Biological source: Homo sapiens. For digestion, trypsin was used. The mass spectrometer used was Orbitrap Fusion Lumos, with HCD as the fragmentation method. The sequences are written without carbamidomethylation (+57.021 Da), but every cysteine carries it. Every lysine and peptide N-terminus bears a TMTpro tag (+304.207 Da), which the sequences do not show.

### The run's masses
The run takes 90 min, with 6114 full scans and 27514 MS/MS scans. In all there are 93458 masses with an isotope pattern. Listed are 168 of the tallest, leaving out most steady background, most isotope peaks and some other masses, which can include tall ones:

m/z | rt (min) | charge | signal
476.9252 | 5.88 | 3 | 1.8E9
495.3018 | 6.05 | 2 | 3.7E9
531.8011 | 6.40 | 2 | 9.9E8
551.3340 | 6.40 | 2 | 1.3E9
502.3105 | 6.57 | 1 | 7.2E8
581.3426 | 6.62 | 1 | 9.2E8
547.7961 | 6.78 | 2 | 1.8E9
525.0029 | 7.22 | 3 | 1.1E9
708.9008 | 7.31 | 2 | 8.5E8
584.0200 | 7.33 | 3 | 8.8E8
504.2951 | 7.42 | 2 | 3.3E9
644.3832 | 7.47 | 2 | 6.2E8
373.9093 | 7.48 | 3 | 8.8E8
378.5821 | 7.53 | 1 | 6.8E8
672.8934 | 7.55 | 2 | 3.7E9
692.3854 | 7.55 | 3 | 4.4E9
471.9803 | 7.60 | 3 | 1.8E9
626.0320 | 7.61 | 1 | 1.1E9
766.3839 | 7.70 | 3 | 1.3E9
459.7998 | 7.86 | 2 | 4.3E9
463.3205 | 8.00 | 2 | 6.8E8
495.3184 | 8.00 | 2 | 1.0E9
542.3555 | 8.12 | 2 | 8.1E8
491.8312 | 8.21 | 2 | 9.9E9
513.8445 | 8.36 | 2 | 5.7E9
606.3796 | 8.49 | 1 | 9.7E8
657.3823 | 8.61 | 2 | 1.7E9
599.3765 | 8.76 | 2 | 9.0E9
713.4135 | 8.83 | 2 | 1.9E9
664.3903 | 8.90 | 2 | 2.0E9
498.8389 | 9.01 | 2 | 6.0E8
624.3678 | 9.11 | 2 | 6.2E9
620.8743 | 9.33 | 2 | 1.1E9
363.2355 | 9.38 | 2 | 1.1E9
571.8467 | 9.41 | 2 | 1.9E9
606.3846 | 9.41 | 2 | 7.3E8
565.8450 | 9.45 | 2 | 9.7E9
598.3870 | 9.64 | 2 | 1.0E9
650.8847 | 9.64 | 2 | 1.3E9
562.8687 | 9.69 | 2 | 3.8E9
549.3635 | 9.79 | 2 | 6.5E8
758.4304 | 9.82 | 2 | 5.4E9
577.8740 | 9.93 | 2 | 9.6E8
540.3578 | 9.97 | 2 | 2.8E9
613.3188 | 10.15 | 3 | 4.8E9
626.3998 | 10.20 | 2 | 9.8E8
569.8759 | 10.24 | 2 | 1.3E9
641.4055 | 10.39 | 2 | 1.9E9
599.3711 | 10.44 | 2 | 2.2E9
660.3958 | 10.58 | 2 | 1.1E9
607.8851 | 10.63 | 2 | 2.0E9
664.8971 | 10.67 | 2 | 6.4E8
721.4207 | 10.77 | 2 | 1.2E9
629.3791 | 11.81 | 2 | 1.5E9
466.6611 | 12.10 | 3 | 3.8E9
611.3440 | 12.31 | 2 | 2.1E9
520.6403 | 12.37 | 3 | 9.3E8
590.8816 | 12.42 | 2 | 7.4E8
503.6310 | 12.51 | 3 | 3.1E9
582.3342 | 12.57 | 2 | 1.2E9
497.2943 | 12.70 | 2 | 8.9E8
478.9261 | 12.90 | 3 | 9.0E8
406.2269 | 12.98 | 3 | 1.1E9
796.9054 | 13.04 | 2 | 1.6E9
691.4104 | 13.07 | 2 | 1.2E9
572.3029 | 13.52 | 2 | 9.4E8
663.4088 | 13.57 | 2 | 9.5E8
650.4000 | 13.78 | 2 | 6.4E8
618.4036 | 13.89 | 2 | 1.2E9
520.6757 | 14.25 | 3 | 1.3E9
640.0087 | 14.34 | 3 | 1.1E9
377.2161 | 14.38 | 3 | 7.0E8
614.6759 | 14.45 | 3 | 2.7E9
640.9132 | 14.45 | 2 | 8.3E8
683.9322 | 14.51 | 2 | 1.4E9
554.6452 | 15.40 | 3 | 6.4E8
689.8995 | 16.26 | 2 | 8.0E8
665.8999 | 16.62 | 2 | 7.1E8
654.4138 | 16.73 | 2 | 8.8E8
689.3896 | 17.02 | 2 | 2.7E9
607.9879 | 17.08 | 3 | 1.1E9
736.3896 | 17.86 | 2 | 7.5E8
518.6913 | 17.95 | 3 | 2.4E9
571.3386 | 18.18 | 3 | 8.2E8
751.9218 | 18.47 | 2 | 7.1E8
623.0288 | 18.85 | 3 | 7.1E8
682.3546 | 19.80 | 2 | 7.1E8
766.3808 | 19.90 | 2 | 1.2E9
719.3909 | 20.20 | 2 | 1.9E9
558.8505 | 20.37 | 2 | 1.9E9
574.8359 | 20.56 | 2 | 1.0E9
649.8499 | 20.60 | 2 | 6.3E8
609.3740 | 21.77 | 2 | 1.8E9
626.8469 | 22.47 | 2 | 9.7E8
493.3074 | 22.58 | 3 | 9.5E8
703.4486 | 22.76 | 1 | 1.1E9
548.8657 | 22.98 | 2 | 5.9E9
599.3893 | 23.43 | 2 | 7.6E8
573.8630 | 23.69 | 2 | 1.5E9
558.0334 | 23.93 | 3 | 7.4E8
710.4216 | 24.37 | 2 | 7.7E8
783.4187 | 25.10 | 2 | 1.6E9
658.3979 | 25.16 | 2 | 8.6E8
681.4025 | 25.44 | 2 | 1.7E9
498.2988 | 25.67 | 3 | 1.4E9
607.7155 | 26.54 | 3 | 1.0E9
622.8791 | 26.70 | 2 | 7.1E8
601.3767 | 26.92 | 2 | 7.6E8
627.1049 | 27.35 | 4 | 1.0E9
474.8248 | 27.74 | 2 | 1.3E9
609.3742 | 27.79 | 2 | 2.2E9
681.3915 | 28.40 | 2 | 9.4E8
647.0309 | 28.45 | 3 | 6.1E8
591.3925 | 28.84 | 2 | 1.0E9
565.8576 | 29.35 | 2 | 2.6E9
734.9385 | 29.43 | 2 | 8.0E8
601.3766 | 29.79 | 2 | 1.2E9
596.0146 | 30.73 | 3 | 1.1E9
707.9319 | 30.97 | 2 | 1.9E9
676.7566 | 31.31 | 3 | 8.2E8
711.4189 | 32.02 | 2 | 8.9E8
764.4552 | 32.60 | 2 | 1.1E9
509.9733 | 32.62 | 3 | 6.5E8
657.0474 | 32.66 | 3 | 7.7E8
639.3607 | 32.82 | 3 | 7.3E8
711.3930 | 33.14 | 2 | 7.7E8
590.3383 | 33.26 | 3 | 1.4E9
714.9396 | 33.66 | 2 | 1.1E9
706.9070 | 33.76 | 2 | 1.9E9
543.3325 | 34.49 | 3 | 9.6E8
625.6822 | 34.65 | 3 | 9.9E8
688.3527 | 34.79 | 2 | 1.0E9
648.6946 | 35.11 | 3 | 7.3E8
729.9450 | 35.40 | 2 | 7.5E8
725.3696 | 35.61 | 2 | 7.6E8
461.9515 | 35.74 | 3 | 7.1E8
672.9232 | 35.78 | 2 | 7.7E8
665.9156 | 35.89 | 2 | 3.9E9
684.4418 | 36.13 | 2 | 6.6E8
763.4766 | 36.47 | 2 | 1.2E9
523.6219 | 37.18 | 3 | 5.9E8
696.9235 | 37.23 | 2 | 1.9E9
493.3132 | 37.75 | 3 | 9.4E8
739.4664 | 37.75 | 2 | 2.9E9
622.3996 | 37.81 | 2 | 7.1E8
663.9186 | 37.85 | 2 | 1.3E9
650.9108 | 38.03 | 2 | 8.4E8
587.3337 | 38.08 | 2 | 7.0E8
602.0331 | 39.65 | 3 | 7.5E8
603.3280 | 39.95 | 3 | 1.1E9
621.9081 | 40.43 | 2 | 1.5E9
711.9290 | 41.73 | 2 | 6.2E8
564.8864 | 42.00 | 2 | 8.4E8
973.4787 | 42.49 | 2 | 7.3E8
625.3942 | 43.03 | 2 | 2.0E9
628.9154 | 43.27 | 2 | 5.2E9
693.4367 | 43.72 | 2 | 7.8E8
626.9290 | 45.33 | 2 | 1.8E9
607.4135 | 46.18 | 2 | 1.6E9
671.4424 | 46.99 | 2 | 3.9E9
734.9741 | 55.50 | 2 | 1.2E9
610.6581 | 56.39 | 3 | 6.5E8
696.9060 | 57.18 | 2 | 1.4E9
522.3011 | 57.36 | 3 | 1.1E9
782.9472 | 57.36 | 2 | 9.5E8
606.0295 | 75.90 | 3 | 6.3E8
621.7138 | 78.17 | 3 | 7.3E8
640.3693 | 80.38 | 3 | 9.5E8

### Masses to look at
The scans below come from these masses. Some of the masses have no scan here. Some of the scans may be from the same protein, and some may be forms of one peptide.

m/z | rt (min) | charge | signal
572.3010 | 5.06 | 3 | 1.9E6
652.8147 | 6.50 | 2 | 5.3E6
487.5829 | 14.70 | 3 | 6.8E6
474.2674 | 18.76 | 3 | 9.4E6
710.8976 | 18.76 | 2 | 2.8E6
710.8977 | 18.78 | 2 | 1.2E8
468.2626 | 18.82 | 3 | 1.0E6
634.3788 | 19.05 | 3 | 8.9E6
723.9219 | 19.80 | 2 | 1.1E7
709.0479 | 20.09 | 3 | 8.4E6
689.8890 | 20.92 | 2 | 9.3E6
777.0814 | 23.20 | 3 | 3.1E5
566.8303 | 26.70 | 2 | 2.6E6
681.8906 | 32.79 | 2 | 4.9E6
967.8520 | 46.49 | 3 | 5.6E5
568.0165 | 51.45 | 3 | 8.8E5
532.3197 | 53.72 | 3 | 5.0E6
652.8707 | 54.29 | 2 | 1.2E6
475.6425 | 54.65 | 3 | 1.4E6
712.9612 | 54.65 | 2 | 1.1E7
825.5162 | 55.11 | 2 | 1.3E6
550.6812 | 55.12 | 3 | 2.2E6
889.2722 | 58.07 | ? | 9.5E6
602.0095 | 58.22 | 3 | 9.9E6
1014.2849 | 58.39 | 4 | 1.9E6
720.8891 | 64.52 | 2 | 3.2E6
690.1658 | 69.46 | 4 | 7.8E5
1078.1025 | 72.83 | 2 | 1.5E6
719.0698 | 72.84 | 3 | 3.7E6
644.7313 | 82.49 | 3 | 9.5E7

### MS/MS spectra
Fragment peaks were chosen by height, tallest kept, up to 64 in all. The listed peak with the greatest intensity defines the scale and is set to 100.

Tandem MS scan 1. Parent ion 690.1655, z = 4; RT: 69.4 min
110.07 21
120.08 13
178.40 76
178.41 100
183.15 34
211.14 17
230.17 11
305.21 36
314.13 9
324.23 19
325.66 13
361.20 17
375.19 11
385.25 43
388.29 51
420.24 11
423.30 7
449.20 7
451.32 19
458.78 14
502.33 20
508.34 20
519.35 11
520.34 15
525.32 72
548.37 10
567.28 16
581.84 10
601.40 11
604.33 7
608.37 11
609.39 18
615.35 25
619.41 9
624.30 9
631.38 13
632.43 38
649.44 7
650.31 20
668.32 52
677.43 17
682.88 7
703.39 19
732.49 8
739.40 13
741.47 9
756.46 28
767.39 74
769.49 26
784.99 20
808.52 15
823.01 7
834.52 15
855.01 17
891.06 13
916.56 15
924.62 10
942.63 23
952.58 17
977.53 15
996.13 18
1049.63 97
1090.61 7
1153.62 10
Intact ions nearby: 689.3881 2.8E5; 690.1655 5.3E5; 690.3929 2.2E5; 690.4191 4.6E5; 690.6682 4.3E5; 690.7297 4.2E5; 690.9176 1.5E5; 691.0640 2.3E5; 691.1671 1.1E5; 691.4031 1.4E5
Putative IDs:
* DM(ox)TVPILVSKPPVFTGK - secure, 99%
Source protein: Lipoamide acyltransferase component of branched-chain alpha-keto acid dehydrogenase complex, mitochondrial (DBT, P11182)
Fragment matches: {"y7+": 1049.63, "b4+": 767.39, "y7++": 525.32, "b3+": 668.32, "cleaved tag": 305.21, "int PI-CO": 183.15, "y4+": 756.46, "int PILVSK": 942.63, "y9++": 784.99, "b3-H2O+": 650.31, "int SK-H2O": 502.33, "y2+": 508.34, "int PIL": 324.23, "b4-CH4SO+": 703.39, "y1+": 451.32, "y13++": 996.13, "y3+": 609.39, "int PI": 211.14, "y6+": 952.58, "b10++": 855.01, "b2+": 567.28, "y10++": 834.52, "int SK": 520.34, "b6+": 977.53, "a4+": 739.40, "y11++": 891.06, "imm. F": 120.08, "int VSK-H2O": 601.40, "b1+": 420.24, "y8++": 741.47, "int VSK": 619.41, "int LVSK": 732.49, "int VPIL": 423.30, "b3-CH4SO+": 604.33, "b7+": 1090.61}

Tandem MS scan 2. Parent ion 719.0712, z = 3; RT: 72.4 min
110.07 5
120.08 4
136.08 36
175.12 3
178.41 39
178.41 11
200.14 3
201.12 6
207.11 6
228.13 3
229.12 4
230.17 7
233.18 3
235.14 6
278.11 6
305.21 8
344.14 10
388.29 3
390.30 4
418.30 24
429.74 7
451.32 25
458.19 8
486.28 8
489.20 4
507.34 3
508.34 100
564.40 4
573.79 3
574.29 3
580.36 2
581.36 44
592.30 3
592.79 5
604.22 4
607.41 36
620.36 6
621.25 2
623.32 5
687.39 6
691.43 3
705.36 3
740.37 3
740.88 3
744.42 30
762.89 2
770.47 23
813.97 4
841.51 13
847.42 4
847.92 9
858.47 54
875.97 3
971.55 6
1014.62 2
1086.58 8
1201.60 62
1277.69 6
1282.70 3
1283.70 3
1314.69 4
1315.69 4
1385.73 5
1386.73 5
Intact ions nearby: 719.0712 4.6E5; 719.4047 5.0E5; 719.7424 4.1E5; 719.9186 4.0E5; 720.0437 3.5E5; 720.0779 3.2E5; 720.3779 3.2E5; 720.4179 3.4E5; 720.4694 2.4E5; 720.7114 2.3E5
Putative IDs:
* LYYNLDDIAYVGK - secure, 99%
Source protein: Lipoamide acyltransferase component of branched-chain alpha-keto acid dehydrogenase complex, mitochondrial (DBT, P11182)
Fragment matches: {"y2+": 508.34, "b7+": 1201.60, "b4+": 858.47, "b2+": 581.36, "imm. Y": 136.08, "y3+": 607.41, "b3+": 744.42, "y1+": 451.32, "b1+": 418.30, "y4+": 770.47, "y5+": 841.51, "int LDD": 344.14, "b6+": 1086.58, "cleaved tag": 305.21, "int NLDD": 458.19, "b5+": 971.55, "int LD-CO": 201.12, "int YN": 278.11, "b9+ M+1": 1386.73, "b9+": 1385.73, "int LD": 229.12, "b8+ M+1": 1315.69, "a1+": 390.30, "b8+": 1314.69, "int NL-CO": 200.14, "int NL": 228.13}

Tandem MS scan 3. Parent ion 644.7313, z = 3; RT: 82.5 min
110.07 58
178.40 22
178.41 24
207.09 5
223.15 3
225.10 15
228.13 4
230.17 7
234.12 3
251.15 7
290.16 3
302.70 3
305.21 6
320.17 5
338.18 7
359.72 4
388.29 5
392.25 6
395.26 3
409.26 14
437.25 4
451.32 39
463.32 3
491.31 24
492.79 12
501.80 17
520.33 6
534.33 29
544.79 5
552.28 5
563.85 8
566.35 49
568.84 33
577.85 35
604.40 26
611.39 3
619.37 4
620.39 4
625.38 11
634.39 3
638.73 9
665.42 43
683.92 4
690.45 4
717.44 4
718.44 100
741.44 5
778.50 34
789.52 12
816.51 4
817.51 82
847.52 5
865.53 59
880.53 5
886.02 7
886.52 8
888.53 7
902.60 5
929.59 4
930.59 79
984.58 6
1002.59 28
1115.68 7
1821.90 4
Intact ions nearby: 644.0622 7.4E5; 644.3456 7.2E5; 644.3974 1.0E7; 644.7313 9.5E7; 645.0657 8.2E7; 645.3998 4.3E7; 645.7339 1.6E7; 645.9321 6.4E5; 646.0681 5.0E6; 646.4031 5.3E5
Putative IDs:
* SVLNVLHSLVDK - secure, 99%
Source protein: Eukaryotic translation initiation factor 3 subunit L (EIF3L, Q9Y262)
Fragment matches: {"b4+": 718.44, "b5+": 817.51, "b6+": 930.59, "y5+": 865.53, "imm. H": 110.07, "y2+": 566.35, "y3+": 665.42, "y1+": 451.32, "b8++": 577.85, "y4+": 778.50, "b8-H2O++": 568.84, "b7++": 534.33, "y6+": 1002.59, "b3+": 604.40, "b2+": 491.31, "y6++": 501.80, "int HS": 225.10, "a5+": 789.52, "y6-H2O++": 492.79, "b9-H2O++": 625.38, "precursor-H2O+++": 638.73, "int LH": 251.15, "int LHS": 338.18, "y7+": 1115.68, "b1+": 392.25, "y6-H2O+": 984.58, "cleaved tag": 305.21, "b11++": 741.44, "int HS-H2O": 207.09, "a6+": 902.60, "int LHS-H2O": 320.17, "y5-H2O+": 847.52, "int LN": 228.13, "int VLHS": 437.25, "a4+": 690.45, "b10++": 683.92, "int LH-CO": 223.15, "b9++": 634.39, "a2+": 463.32}

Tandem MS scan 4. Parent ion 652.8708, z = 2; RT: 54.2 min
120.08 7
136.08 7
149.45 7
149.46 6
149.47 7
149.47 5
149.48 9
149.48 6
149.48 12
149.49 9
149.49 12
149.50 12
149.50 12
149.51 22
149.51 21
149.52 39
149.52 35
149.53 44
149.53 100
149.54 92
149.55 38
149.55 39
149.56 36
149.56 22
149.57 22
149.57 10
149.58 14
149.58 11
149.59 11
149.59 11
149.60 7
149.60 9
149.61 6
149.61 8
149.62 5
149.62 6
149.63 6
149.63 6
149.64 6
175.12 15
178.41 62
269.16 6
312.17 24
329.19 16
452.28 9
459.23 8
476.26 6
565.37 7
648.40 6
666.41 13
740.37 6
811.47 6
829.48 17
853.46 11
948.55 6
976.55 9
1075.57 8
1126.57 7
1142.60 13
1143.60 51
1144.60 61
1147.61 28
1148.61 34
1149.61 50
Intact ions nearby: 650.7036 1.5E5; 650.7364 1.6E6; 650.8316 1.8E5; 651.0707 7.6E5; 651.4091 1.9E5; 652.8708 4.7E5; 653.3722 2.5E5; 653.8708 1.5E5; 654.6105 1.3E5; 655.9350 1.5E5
Putative IDs:
* FLTYFPGR - probable, 90%
Source protein: Cyclin-dependent kinase 11B (CDK11B, P21127) (or a close relative)
Fragment matches: {"y3-NH3+": 312.17, "b4+": 829.48, "y3+": 329.19, "y1+": 175.12, "b3+": 666.41, "y7+": 853.46, "b5+": 976.55, "b1+": 452.28, "y4-NH3+": 459.23, "imm. F": 120.08, "b2+": 565.37, "imm. Y": 136.08, "b4-H2O+": 811.47, "y6+": 740.37, "a5+": 948.55, "y4+": 476.26, "b3-H2O+": 648.40}

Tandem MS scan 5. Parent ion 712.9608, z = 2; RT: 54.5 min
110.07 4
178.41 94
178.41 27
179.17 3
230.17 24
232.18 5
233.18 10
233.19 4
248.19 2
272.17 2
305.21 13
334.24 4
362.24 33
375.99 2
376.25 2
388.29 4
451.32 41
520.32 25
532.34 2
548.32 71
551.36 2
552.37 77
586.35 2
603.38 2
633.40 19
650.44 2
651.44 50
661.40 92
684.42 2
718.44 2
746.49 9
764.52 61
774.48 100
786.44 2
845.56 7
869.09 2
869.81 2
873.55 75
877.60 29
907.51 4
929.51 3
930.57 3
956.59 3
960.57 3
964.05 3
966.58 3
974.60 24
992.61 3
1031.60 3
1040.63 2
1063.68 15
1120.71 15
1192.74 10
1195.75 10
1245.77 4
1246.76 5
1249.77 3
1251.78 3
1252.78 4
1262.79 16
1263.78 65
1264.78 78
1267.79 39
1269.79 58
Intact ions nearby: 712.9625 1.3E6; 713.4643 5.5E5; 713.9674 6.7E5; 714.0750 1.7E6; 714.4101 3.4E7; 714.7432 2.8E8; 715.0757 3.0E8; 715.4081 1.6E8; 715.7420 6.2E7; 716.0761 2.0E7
Putative IDs:
* GWILVTK - secure, 99%
Source protein: Sorting nexin-17 (SNX17, Q15036)
Fragment matches: {"b4+": 774.48, "b3+": 661.40, "y2+": 552.37, "b5+": 873.55, "b2+": 548.32, "y4+": 764.52, "y3+": 651.44, "y1+": 451.32, "b1+": 362.24, "y5+": 877.60, "a2+": 520.32, "b6+": 974.60, "a3+": 633.40, "y6+": 1063.68, "cleaved tag": 305.21, "a4+": 746.49, "a5+": 845.56, "a1+": 334.24, "b6-H2O+": 956.59, "y6++": 532.34}

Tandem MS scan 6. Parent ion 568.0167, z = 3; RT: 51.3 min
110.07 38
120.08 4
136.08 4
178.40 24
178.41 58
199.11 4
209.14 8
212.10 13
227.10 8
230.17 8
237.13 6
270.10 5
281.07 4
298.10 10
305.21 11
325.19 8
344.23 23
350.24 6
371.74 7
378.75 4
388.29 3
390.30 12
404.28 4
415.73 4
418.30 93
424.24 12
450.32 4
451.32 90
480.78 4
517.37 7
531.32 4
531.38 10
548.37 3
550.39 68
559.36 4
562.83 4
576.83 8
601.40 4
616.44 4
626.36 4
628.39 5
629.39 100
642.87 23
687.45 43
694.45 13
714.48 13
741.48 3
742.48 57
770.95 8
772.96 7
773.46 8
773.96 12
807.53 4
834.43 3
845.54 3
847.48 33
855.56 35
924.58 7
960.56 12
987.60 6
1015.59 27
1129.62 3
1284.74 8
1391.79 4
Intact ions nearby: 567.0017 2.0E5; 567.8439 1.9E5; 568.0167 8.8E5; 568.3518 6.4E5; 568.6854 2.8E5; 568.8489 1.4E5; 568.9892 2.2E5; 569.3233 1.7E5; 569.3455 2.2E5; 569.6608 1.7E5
Putative IDs:
* LPNILCHVK - secure, 99%
Source protein: Ankyrin repeat and fibronectin type-III domain-containing protein 1 (ANKFN1, Q8N957)
Fragment matches: {"b3+": 629.39, "b1+": 418.30, "y1+": 451.32, "y2+": 550.39, "b4+": 742.48, "y3+": 687.45, "imm. H": 110.07, "b5+": 855.56, "y4+": 847.48, "b6+": 1015.59, "y8++": 642.87, "y3++": 344.23, "a4+": 714.48, "int PN": 212.10, "y4++": 424.24, "y5+": 960.56, "a1+": 390.30, "cleaved tag": 305.21, "int CH": 298.10, "b7++": 576.83, "y8+": 1284.74, "int PNI": 325.19, "int HV-CO": 209.14, "a6+": 987.60, "int HV": 237.13, "int CH-CO": 270.10, "y4-NH3++": 415.73, "y5++": 480.78, "a3+": 601.40, "b8++": 626.36}

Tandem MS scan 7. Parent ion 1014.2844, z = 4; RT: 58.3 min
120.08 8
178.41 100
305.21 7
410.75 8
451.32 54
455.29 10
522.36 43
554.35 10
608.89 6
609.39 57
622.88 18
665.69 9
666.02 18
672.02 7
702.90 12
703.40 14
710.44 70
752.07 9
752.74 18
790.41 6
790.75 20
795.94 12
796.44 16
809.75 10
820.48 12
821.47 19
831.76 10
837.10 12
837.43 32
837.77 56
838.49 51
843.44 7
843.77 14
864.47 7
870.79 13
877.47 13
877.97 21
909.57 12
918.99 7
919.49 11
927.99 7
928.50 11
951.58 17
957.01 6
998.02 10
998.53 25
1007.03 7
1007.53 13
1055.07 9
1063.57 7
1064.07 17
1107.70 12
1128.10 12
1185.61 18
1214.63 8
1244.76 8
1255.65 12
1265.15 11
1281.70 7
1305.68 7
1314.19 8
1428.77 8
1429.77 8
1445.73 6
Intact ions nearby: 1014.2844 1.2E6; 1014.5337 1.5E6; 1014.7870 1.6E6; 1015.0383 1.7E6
Putative IDs:
* KGDVVHCWYTGTLQDGTVFDTNIQTSAK - secure, 99%
Source protein: Peptidyl-prolyl cis-trans isomerase FKBP3 (FKBP3, Q00688)
Fragment matches: {"y4+": 710.44, "y3+": 609.39, "y1+": 451.32, "y5+": 838.49, "y2+": 522.36, "b9++ M+1": 877.97, "y5-NH3+": 821.47, "b6++": 622.88, "y6+": 951.58, "b8++ M+1": 796.44, "b7++ M+1": 703.40, "b12++ M+1": 1007.53, "b9++": 877.47, "b5+": 1107.70, "b7++": 702.90, "y5-H2O+": 820.48, "b3+": 909.57, "b8++": 795.94, "b17-NH3++": 1255.65, "b10++ M+1": 928.50, "b10-H2O++ M+1": 919.49, "b12-H2O++": 998.02, "b5++": 554.35, "b3++": 455.29, "b13-NH3++": 1055.07, "b14+++": 752.07, "b6+": 1244.76, "y5-H2O++": 410.75, "y10+ M+1": 1429.77, "y10+": 1428.77, "imm. F": 120.08, "cleaved tag": 305.21, "b10++": 927.99, "b10-H2O++": 918.99, "y9+": 1281.70, "b12++": 1007.03, "b13++": 1063.57, "b15+++": 790.41}

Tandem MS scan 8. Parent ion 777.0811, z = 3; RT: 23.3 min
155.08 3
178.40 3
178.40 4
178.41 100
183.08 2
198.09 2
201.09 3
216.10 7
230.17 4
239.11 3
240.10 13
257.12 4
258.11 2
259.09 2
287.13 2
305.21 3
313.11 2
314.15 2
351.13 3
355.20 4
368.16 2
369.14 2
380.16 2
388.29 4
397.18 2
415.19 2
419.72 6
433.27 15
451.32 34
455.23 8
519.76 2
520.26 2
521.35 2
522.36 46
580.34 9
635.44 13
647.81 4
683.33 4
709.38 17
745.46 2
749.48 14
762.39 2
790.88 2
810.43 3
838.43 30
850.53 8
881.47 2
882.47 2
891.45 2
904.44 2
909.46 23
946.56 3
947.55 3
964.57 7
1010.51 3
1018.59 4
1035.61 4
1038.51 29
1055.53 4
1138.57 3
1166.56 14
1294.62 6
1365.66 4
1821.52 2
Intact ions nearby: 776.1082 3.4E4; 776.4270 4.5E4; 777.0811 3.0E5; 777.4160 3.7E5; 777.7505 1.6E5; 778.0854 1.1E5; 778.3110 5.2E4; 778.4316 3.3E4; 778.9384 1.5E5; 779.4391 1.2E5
Putative IDs:
* QFEEAEQQANTNLAK - secure, 99%
Source protein: Myosin-7B (MYH7B, A7E2Y1)
Fragment matches: {"y2+": 522.36, "y1+": 451.32, "b4+": 838.43, "b6+": 1038.51, "b5+": 909.46, "b3+": 709.38, "b1+": 433.27, "b7+": 1166.56, "y4+": 749.48, "y3+": 635.44, "int EQ-H2O": 240.10, "b2+": 580.34, "y5+": 850.53, "y6+": 964.57, "int NT": 216.10, "b8+": 1294.62, "int QQ": 257.12, "y7-NH3+": 1018.59, "b9+": 1365.66, "y7+": 1035.61, "int EA": 201.09, "y6-NH3+": 947.55, "a6+": 1010.51, "a4+": 810.43, "cleaved tag": 305.21, "y6-H2O+": 946.56, "a7+": 1138.57, "int NT-H2O": 198.09, "b5-H2O+": 891.45, "int QANT": 415.19, "a5+ M+1": 882.47, "a5+": 881.47, "int ANT": 287.13, "int EE": 259.09, "int EA-H2O": 183.08, "int QAN": 314.15, "int EQ": 258.11}

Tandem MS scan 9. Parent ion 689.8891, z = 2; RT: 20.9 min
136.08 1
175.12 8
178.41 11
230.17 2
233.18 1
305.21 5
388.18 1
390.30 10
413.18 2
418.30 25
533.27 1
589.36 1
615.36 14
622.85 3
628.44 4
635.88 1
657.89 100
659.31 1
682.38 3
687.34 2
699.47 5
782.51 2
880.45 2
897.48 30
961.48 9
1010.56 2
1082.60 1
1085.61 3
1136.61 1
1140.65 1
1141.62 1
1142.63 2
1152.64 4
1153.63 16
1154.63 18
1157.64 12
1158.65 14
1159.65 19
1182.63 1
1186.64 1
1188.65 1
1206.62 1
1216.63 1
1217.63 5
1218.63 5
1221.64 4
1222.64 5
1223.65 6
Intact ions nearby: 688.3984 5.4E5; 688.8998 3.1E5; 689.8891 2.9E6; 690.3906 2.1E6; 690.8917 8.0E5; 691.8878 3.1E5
Putative IDs:
* LPLAM(ox)QTER - secure, 99%
Source protein: Spectrin beta chain, non-erythrocytic 4 (SPTBN4, Q9H254)
Fragment matches: {"precursor-CH4SO++": 657.89, "y8-CH4SO+": 897.48, "b1+": 418.30, "a1+": 390.30, "y8+": 961.48, "y1+": 175.12, "cleaved tag": 305.21, "b4+": 699.47, "b3+": 628.44, "y6-CH4SO+": 687.34, "b5-CH4SO+": 782.51, "y3-NH3+": 388.18, "y4+": 533.27, "b8-H2O+": 1186.64}

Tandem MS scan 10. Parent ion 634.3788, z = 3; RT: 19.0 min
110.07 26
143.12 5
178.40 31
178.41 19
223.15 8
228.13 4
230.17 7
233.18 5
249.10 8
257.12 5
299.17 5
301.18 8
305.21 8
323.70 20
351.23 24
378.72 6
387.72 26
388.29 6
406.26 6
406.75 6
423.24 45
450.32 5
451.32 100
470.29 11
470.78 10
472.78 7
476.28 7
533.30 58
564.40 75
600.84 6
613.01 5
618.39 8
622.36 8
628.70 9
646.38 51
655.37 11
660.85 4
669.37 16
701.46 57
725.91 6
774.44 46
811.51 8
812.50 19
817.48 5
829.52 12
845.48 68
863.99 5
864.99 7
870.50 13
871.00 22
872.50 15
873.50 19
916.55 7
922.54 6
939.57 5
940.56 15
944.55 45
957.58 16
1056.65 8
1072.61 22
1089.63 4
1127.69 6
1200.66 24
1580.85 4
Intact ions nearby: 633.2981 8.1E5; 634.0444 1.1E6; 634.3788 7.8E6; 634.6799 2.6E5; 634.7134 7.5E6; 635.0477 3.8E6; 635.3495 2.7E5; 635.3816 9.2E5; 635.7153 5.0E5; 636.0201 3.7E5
Putative IDs:
* GNGLQAVQQHIK - secure, 99%
Source protein: Spectrin beta chain, non-erythrocytic 4 (SPTBN4, Q9H254)
Fragment matches: {"y1+": 451.32, "y2+": 564.40, "b6+": 845.48, "b3+": 533.30, "y3+": 701.46, "b4+": 646.38, "b5+": 774.44, "b7+": 944.55, "imm. H": 110.07, "b9+": 1200.66, "y3++": 351.23, "b8+": 1072.61, "y4-NH3+": 812.50, "y5+": 957.58, "b10++": 669.37, "y5-NH3+": 940.56, "y4+": 829.52, "y5-NH3++": 470.78, "precursor-NH3+++": 628.70, "a4+": 618.39, "cleaved tag": 305.21, "y6+": 1056.65, "y4-H2O+": 811.51, "b2+": 476.28, "a7+": 916.55, "y4-NH3++": 406.75, "y7+": 1127.69, "b11++": 725.91, "a6+": 817.48, "int GLQ": 299.17, "int QQ": 257.12, "int VQ": 228.13, "b10-NH3++": 660.85}

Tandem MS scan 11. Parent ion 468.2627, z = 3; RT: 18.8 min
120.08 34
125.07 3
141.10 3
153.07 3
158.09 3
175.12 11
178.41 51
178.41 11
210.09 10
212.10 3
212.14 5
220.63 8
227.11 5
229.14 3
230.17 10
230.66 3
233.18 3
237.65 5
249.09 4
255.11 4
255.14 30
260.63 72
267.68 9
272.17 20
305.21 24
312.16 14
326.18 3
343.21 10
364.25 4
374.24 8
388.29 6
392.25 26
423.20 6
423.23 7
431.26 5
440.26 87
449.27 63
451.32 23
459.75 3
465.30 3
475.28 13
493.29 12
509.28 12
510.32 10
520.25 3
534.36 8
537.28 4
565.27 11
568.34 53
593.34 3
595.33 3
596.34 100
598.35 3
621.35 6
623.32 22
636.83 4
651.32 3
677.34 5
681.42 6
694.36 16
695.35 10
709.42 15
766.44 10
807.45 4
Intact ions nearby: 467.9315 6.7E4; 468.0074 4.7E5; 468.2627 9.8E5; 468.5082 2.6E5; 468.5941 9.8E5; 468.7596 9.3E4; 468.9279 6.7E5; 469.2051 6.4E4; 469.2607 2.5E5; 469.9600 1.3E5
Putative IDs:
* SGFLGT(-h2o)NPAPR - probable, 90%
Source protein: Decreased expression in renal and prostate cancer protein (DERPC, P0CG12)
Fragment matches: {"b3+": 596.34, "y4+": 440.26, "b2+": 449.27, "a3+": 568.34, "imm. F": 120.08, "y2-NH3+": 255.14, "b1+": 392.25, "cleaved tag": 305.21, "y2+": 272.17, "y7+": 694.36, "b4+": 709.42, "y1+": 175.12, "b5+": 766.44, "y3+": 343.21, "y4++": 220.63, "y4-NH3+": 423.23, "a4+": 681.42, "y7-NH3+": 677.34, "b2-H2O+": 431.26, "int GT(-h2o)N": 255.11, "a1+": 364.25, "y8+": 807.45, "y5-NH3+": 537.28, "y1-NH3+": 158.09, "y3-NH3+": 326.18, "int NP": 212.10}

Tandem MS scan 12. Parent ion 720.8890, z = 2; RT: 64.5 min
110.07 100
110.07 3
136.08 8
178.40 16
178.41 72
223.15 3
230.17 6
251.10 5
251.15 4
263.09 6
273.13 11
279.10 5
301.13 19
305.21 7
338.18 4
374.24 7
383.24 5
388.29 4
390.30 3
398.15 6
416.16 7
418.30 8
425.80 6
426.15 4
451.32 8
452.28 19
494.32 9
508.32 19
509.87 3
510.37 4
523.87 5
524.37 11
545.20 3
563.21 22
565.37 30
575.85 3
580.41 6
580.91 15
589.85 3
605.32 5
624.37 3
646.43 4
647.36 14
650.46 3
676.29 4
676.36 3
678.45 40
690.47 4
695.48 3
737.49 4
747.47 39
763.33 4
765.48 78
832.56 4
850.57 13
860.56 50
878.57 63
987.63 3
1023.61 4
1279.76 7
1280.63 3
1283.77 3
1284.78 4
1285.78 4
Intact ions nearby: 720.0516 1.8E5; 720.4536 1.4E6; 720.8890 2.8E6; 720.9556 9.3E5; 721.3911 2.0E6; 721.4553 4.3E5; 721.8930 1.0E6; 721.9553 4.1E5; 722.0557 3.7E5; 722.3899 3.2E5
Putative IDs:
* FLLSLHYDE - secure, 99%
Source protein: Protein NPAT (NPAT, Q14207)
Fragment matches: {"imm. H": 110.07, "b4+": 765.48, "b5+": 878.57, "b5-H2O+": 860.56, "b3+": 678.45, "b4-H2O+": 747.47, "b2+": 565.37, "y4+": 563.21, "b1+": 452.28, "int HY": 301.13, "b6++": 508.32, "b8++": 647.36, "a5+": 850.57, "int HY-CO": 273.13, "imm. Y": 136.08, "int HYD": 416.16, "cleaved tag": 305.21, "y2+": 263.09, "int YD": 279.10, "int YD-CO": 251.10, "int SLH": 338.18, "a4+": 737.49, "y6+": 763.33, "y5+": 676.29, "y3+": 426.15, "int LH": 251.15, "y4-H2O+": 545.20, "a3+": 650.46, "int LH-CO": 223.15, "b7++": 589.85}

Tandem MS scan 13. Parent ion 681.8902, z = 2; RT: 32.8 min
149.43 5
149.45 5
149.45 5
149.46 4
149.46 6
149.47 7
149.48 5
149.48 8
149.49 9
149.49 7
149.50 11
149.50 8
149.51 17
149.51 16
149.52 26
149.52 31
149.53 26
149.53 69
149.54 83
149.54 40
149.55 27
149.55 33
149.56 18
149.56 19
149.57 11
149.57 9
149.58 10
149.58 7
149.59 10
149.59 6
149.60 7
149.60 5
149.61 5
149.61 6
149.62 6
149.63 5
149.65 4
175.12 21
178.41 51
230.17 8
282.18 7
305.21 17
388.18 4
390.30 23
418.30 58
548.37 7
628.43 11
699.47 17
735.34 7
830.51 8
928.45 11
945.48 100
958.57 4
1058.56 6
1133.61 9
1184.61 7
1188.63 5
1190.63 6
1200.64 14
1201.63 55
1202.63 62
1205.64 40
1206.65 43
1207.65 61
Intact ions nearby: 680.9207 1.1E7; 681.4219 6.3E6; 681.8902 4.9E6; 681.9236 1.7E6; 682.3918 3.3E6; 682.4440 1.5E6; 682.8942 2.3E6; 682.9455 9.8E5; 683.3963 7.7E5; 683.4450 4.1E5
Compared with scan 9, this peptide measures about 16.00 Da lighter. The peaks in common include that scan's b1+, b3+, b4+ and y1+. Moved by the same mass: that scan's y8+ to 945.48.
Putative IDs:
* LPLAMQTER - secure, 99%
Source protein: Spectrin beta chain, non-erythrocytic 4 (SPTBN4, Q9H254)
Fragment matches: {"y8+": 945.48, "b1+": 418.30, "a1+": 390.30, "y1+": 175.12, "b4+": 699.47, "cleaved tag": 305.21, "b3+": 628.43, "y8-NH3+": 928.45, "b5+": 830.51, "y6+": 735.34, "int PLA": 282.18, "b6+": 958.57, "y3-NH3+": 388.18}

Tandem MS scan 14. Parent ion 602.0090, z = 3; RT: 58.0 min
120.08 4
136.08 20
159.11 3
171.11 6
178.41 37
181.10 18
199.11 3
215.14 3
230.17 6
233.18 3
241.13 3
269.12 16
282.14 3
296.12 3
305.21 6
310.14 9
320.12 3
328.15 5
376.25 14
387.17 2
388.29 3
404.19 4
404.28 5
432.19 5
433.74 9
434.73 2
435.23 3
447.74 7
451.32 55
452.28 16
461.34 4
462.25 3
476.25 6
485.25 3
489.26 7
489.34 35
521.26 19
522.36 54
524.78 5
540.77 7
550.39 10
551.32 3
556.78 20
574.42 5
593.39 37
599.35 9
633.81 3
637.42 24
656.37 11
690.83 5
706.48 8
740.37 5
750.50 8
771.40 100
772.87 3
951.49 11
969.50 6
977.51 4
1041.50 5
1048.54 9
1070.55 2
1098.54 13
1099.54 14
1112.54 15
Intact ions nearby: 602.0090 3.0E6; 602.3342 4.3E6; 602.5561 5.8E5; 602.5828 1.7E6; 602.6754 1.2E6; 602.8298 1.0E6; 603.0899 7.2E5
Putative IDs:
* FFGDPTELAAK - secure, 99%
Source protein: Spectrin beta chain, non-erythrocytic 4 (SPTBN4, Q9H254)
Fragment matches: {"b4+": 771.40, "y1+": 451.32, "y2+": 522.36, "y3+": 593.39, "int PT-H2O": 181.10, "b1+": 452.28, "b7+ M+1": 1099.54, "b7+": 1098.54, "b6-H2O+": 951.49, "b3+": 656.37, "int PTE-H2O": 310.14, "b2+": 599.35, "y4+": 706.48, "b6+": 969.50, "int PT-CO": 171.11, "cleaved tag": 305.21, "int PTE": 328.15, "imm. F": 120.08, "int FGD": 320.12, "int PT": 199.11, "a7+": 1070.55}

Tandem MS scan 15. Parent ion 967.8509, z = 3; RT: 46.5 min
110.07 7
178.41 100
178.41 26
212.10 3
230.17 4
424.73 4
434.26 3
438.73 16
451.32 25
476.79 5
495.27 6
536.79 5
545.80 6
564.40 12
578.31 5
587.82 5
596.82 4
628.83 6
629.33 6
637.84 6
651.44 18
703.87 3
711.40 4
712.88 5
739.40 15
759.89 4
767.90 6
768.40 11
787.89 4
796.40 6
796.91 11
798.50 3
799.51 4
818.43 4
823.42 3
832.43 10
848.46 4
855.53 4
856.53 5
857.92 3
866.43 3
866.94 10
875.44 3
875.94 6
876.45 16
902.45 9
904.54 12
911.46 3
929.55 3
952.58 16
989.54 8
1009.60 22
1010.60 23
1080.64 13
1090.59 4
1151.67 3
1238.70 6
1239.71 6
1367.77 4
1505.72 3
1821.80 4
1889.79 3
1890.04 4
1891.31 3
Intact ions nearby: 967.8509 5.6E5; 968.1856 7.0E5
Putative IDs:
* ETGFHLTTTNQGASAAGPGFSLK at M+1 - probable, 90%
Source protein: Cyclin-dependent kinase 11B (CDK11B, P21127) (or a close relative)
Fragment matches: {"y1+": 451.32, "y7+ M+1": 1010.60, "y7+": 1009.60, "y3+": 651.44, "y6+": 952.58, "b5+": 876.45, "b5++": 438.73, "b4+": 739.40, "y8+": 1080.64, "y2+": 564.40, "b12++ M+1": 796.91, "b11++ M+1": 768.40, "b14-H2O++ M+1": 866.94, "b6+": 989.54, "imm. H": 110.07, "b11++": 767.90, "b14++ M+1": 875.94, "b12++": 796.40, "b7++": 545.80, "b6++": 495.27, "b9-H2O++": 637.84, "y10+ M+1": 1239.71, "y10+": 1238.70, "y6++": 476.79, "b7-H2O++": 536.79, "y5+ M+1": 856.53, "a4+": 711.40, "a5+": 848.46, "b12-NH3++": 787.89, "y4+ M+1": 799.51, "y5+": 855.53, "b7+": 1090.59, "y4+": 798.50, "b1+": 434.26, "b14++": 875.44, "b13-NH3++": 823.42, "b10++": 703.87, "int GPG": 212.10, "b14-H2O++": 866.43, "y9+": 1151.67}

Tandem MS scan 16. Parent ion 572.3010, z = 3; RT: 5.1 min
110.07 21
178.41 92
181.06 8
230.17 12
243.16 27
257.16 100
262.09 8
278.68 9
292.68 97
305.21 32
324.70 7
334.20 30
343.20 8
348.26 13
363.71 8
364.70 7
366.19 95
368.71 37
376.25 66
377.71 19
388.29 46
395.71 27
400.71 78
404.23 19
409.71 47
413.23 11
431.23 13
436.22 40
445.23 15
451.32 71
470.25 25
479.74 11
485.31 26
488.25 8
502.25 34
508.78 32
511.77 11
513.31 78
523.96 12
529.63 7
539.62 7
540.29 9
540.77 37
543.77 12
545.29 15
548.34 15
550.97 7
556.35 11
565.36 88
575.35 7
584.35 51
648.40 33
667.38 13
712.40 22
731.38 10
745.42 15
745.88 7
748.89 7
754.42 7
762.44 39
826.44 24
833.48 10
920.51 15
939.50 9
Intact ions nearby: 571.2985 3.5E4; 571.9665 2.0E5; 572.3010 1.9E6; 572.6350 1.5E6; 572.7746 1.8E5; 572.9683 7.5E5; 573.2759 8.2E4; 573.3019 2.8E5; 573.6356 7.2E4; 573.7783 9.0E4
Putative IDs:
* AHAM(ox)SANM(ox)NK - secure, 99%
Source protein: Centrosomal protein of 152 kDa (CEP152, O94986)
Fragment matches: {"b2++": 257.16, "b3++": 292.68, "b4++": 366.19, "y2+": 565.36, "b2+": 513.31, "b5-H2O++": 400.71, "y1+": 451.32, "b1+": 376.25, "b3+": 584.35, "b5++": 409.71, "b6-H2O++": 436.22, "y4-CH4SO+": 762.44, "b7++": 502.25, "y3-CH4SO+": 648.40, "cleaved tag": 305.21, "a2+": 485.31, "y4+": 826.44, "y3+": 712.40, "imm. H": 110.07, "y2-NH3+": 548.34, "y6-CH4SO+": 920.51, "b6++": 445.23, "b4-CH4SO+": 667.38, "a1+": 348.26, "a3+": 556.35, "b4+": 731.38, "y5-CH4SO+": 833.48, "b7-CH4SO+": 939.50, "int NM(ox)": 262.09, "precursor-CH4SO+++": 550.97, "b5-CH4SO+": 754.42}

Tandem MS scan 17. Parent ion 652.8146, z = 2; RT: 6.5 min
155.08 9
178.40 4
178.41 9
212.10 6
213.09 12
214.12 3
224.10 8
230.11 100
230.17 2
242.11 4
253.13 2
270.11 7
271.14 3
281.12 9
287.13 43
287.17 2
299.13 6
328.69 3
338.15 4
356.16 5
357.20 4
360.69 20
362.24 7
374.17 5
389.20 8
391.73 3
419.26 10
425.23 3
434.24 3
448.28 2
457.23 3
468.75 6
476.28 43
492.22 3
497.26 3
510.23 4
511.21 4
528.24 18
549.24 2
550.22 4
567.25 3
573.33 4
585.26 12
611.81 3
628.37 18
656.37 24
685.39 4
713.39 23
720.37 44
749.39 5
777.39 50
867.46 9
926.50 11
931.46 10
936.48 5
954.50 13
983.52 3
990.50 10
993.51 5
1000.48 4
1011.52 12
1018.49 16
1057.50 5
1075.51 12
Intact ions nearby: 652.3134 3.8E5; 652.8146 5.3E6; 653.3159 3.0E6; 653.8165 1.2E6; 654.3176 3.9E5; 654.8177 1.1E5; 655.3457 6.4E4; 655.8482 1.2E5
Putative IDs:
* GGGPM(ox)GPGSGPN - secure, 99%
Source protein: Decreased expression in renal and prostate cancer protein (DERPC, P0CG12)
Fragment matches: {"y2+": 230.11, "b6+": 777.39, "b5+": 720.37, "b3+": 476.28, "y3+": 287.13, "b5-CH4SO+": 656.37, "b6-CH4SO+": 713.39, "y6+": 528.24, "b9+": 1018.49, "b9-CH4SO+": 954.50, "y2-NH3+": 213.09, "b10-CH4SO+": 1011.52, "b10+": 1075.51, "y7+": 585.26, "b8+": 931.46, "b2+": 419.26, "a9+": 990.50, "int GP": 155.08, "b8-CH4SO+": 867.46, "int PGS-H2O": 224.10, "b1+": 362.24, "y3-NH3+": 270.11, "y2-H2O+": 212.10, "int GPGS": 299.13, "b10-H2O+": 1057.50, "a6+": 749.39, "y4+": 374.17, "y4-H2O+": 356.16, "b4+": 573.33, "b9-H2O+": 1000.48, "y6-H2O+": 510.23, "y6-NH3+": 511.21, "int PGS": 242.11, "y7-H2O+": 567.25, "a3+": 448.28}

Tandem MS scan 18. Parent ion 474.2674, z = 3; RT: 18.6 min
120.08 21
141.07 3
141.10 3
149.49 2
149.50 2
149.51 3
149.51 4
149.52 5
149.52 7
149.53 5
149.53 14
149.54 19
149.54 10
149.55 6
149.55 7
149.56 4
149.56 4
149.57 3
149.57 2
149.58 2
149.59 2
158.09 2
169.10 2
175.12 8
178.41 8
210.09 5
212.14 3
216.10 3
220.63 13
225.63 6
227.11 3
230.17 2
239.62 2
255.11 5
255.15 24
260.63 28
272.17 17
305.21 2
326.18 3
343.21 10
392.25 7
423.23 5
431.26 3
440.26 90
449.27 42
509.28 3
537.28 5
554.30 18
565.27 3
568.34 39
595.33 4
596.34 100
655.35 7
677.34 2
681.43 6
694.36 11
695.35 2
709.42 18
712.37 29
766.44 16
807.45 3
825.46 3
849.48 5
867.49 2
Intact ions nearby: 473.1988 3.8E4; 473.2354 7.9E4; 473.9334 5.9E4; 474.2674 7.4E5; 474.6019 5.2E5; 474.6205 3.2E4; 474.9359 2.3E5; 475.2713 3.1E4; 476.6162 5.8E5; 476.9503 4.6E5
Relative to scan 11, this peptide measures about 18.01 Da heavier. Shared peaks include scan 11's b3+, b4+, b5+, y1+, y2+, y3+, y4+ and y4++. Moved by the same mass: that scan's y7+ to 712.37, y8+ to 825.46.
Putative IDs:
* SGFLGTNPAPR - secure, 99%
Source protein: Decreased expression in renal and prostate cancer protein (DERPC, P0CG12)
Fragment matches: {"b3+": 596.34, "y4+": 440.26, "b2+": 449.27, "a3+": 568.34, "y7+": 712.37, "y2-NH3+": 255.15, "imm. F": 120.08, "y5+": 554.30, "b4+": 709.42, "y2+": 272.17, "b5+": 766.44, "y4++": 220.63, "y7-H2O+": 694.36, "y3+": 343.21, "y1+": 175.12, "y6+": 655.35, "b1+": 392.25, "a4+": 681.43, "b6-H2O+": 849.48, "y4-NH3+": 423.23, "y5-NH3+": 537.28, "int PA-CO": 141.10, "int TN": 216.10, "b2-H2O+": 431.26, "y8-H2O+": 807.45, "y8+": 825.46, "y3-NH3+": 326.18, "y7-NH3+": 695.35, "b6+": 867.49, "int PA": 169.10, "y1-NH3+": 158.09, "cleaved tag": 305.21}

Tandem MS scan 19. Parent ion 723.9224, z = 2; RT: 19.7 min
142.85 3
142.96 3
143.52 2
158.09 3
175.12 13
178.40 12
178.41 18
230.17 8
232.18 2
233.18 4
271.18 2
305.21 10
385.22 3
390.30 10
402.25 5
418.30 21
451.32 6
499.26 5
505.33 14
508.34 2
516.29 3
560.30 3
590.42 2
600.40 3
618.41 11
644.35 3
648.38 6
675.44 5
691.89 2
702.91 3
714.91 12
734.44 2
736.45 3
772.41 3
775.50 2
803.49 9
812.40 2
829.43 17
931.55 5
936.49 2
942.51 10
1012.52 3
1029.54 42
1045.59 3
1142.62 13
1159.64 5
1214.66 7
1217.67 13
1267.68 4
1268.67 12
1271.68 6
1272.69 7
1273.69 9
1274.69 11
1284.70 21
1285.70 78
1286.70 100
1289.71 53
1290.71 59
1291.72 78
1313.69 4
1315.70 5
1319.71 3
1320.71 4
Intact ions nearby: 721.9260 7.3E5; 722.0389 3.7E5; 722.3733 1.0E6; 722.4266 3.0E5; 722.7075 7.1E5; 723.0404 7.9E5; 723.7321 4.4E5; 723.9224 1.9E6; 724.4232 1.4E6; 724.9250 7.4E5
Putative IDs:
* LSIGQQNGGLR - secure, 99%
Source protein: Protein NPAT (NPAT, Q14207)
Fragment matches: {"y10+": 1029.54, "b1+": 418.30, "y8+": 829.43, "b2+": 505.33, "y1+": 175.12, "precursor-H2O++": 714.91, "b3+": 618.41, "y9+": 942.51, "cleaved tag": 305.21, "a1+": 390.30, "b5+": 803.49, "y5-NH3+": 499.26, "b6+": 931.55, "b4+": 675.44, "y4+": 402.25, "b9+": 1159.64, "b7+": 1045.59, "y7+": 772.41, "y1-NH3+": 158.09, "y6+": 644.35, "y5+": 516.29, "y4-NH3+": 385.22, "y10-NH3+": 1012.52, "b3-H2O+": 600.40, "a3+": 590.42, "y2-NH3+": 271.18, "a5+": 775.50, "y8-NH3+": 812.40}

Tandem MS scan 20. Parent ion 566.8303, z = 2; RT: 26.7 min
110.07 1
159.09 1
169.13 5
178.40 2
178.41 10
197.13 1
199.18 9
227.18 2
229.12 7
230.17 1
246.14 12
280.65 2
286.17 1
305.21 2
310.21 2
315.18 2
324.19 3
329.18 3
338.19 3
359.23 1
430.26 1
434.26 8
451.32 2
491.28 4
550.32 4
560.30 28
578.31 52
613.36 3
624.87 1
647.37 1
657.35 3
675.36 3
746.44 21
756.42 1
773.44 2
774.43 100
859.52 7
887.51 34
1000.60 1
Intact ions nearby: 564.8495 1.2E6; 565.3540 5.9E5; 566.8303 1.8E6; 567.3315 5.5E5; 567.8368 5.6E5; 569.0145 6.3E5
Putative IDs:
* EGSPVLLN - secure, 99%
Source protein: Dolichyl-diphosphooligosaccharide--protein glycosyltransferase subunit STT3A (STT3A, P46977)
Fragment matches: {"b5+": 774.43, "b3+": 578.31, "b6+": 887.51, "b3-H2O+": 560.30, "a5+": 746.44, "y2+": 246.14, "int LL-CO": 199.18, "b1+": 434.26, "a6+": 859.52, "y2-NH3+": 229.12, "int PV-CO": 169.13, "b2+": 491.28, "a3+": 550.32, "b4-H2O+": 657.35, "b4+": 675.36, "int LL": 227.18, "cleaved tag": 305.21, "int PVL": 310.21, "int PV": 197.13, "b5-H2O+": 756.42, "a4+": 647.37, "b7+": 1000.60, "y3+": 359.23}

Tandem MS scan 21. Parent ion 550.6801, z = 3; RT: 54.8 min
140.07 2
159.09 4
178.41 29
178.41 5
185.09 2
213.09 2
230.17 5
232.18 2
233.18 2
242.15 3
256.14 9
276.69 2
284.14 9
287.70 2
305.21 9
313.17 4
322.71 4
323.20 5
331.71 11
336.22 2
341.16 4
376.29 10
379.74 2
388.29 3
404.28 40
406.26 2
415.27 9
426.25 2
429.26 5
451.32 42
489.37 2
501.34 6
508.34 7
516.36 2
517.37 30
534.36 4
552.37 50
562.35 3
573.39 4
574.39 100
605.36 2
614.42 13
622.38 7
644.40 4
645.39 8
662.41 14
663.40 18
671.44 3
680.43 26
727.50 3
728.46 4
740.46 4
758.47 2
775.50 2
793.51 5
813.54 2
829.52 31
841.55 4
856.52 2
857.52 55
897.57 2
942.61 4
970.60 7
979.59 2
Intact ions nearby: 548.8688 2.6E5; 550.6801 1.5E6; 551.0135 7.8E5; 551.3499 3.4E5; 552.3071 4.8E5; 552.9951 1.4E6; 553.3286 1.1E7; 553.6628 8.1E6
Putative IDs:
* VIGPWIQTK - secure, 99%
Source protein: Alpha-actinin-1 (ACTN1, P12814)
Fragment matches: {"b3+": 574.39, "b5+": 857.52, "y2+": 552.37, "y1+": 451.32, "b1+": 404.28, "a5+": 829.52, "b2+": 517.37, "y3+": 680.43, "y3-NH3+": 663.40, "y3-H2O+": 662.41, "y3-H2O++": 331.71, "a1+": 376.29, "int PW": 284.14, "cleaved tag": 305.21, "int PW-CO": 256.14, "b6+": 970.60, "y4+": 793.51, "imm. W": 159.09, "y2-H2O+": 534.36, "int GPW": 341.16, "a6+": 942.61, "int IQ": 242.15, "b4+": 671.44, "y4-H2O+": 775.50, "y2++": 276.69, "a2+": 489.37, "y5+": 979.59}

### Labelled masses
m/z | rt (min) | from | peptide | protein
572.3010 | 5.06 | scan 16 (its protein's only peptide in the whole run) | AHAM(ox)SANM(ox)NK | CEP152 (rests on one peptide)
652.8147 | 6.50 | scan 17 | GGGPM(ox)GPGSGPN | DERPC
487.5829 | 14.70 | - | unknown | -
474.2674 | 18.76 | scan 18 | SGFLGTNPAPR | DERPC
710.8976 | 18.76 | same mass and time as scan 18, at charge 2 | SGFLGTNPAPR | DERPC
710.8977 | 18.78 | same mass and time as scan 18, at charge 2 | SGFLGTNPAPR | DERPC
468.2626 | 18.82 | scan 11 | SGFLGT(-h2o)NPAPR | DERPC
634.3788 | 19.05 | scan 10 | GNGLQAVQQHIK | SPTBN4
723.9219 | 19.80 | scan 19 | LSIGQQNGGLR | NPAT
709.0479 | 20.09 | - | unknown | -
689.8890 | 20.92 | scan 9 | LPLAM(ox)QTER | SPTBN4
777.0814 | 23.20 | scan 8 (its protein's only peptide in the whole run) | QFEEAEQQANTNLAK | MYH7B (rests on one peptide)
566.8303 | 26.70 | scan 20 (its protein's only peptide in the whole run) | EGSPVLLN | STT3A (rests on one peptide)
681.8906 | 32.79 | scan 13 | LPLAMQTER | SPTBN4
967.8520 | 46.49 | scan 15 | ETGFHLTTTNQGASAAGPGFSLK at M+1 | CDK11B (or a close relative)
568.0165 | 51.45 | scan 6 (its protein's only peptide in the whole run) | LPNILCHVK | ANKFN1 (rests on one peptide)
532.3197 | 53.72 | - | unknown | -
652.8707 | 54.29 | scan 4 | FLTYFPGR | CDK11B (or a close relative)
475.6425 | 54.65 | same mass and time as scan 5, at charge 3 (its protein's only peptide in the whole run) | GWILVTK | SNX17 (rests on one peptide)
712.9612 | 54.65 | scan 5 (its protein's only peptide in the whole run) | GWILVTK | SNX17 (rests on one peptide)
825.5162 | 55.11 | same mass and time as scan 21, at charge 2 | VIGPWIQTK | ACTN1
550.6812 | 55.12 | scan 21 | VIGPWIQTK | ACTN1
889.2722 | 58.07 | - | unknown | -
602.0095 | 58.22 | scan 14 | FFGDPTELAAK | SPTBN4
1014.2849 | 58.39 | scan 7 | KGDVVHCWYTGTLQDGTVFDTNIQTSAK | FKBP3
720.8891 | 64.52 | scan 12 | FLLSLHYDE | NPAT
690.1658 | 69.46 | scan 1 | DM(ox)TVPILVSKPPVFTGK | DBT
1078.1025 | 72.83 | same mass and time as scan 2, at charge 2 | LYYNLDDIAYVGK | DBT
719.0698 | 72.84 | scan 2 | LYYNLDDIAYVGK | DBT
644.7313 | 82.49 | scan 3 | SVLNVLHSLVDK | EIF3L

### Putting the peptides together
- Scans 1 and 2: 2 peptides of Lipoamide acyltransferase component of branched-chain alpha-keto acid dehydrogenase complex, mitochondrial (DBT, P11182). These scans cover residues 121-133 and 234-250 of its 482 residues.
- Scans 4 and 15: 2 peptides of Cyclin-dependent kinase 11B (CDK11B, P21127). These scans cover residues 703-710 and 772-794 of its 795 residues. Each could also come from a close relative.
- Scans 9, 10, 13 and 14: 3 peptides of Spectrin beta chain, non-erythrocytic 4 (SPTBN4, Q9H254). These scans cover residues 1535-1555 and 2133-2143 of its 2564 residues.
- Scans 11, 17 and 18: 2 peptides of Decreased expression in renal and prostate cancer protein (DERPC, P0CG12). These scans cover residues 173-184 and 215-225 of its 524 residues.
- Scans 12 and 19: 2 peptides of Protein NPAT (NPAT, Q14207). These scans cover residues 1186-1196 and 1419-1427 of its 1427 residues.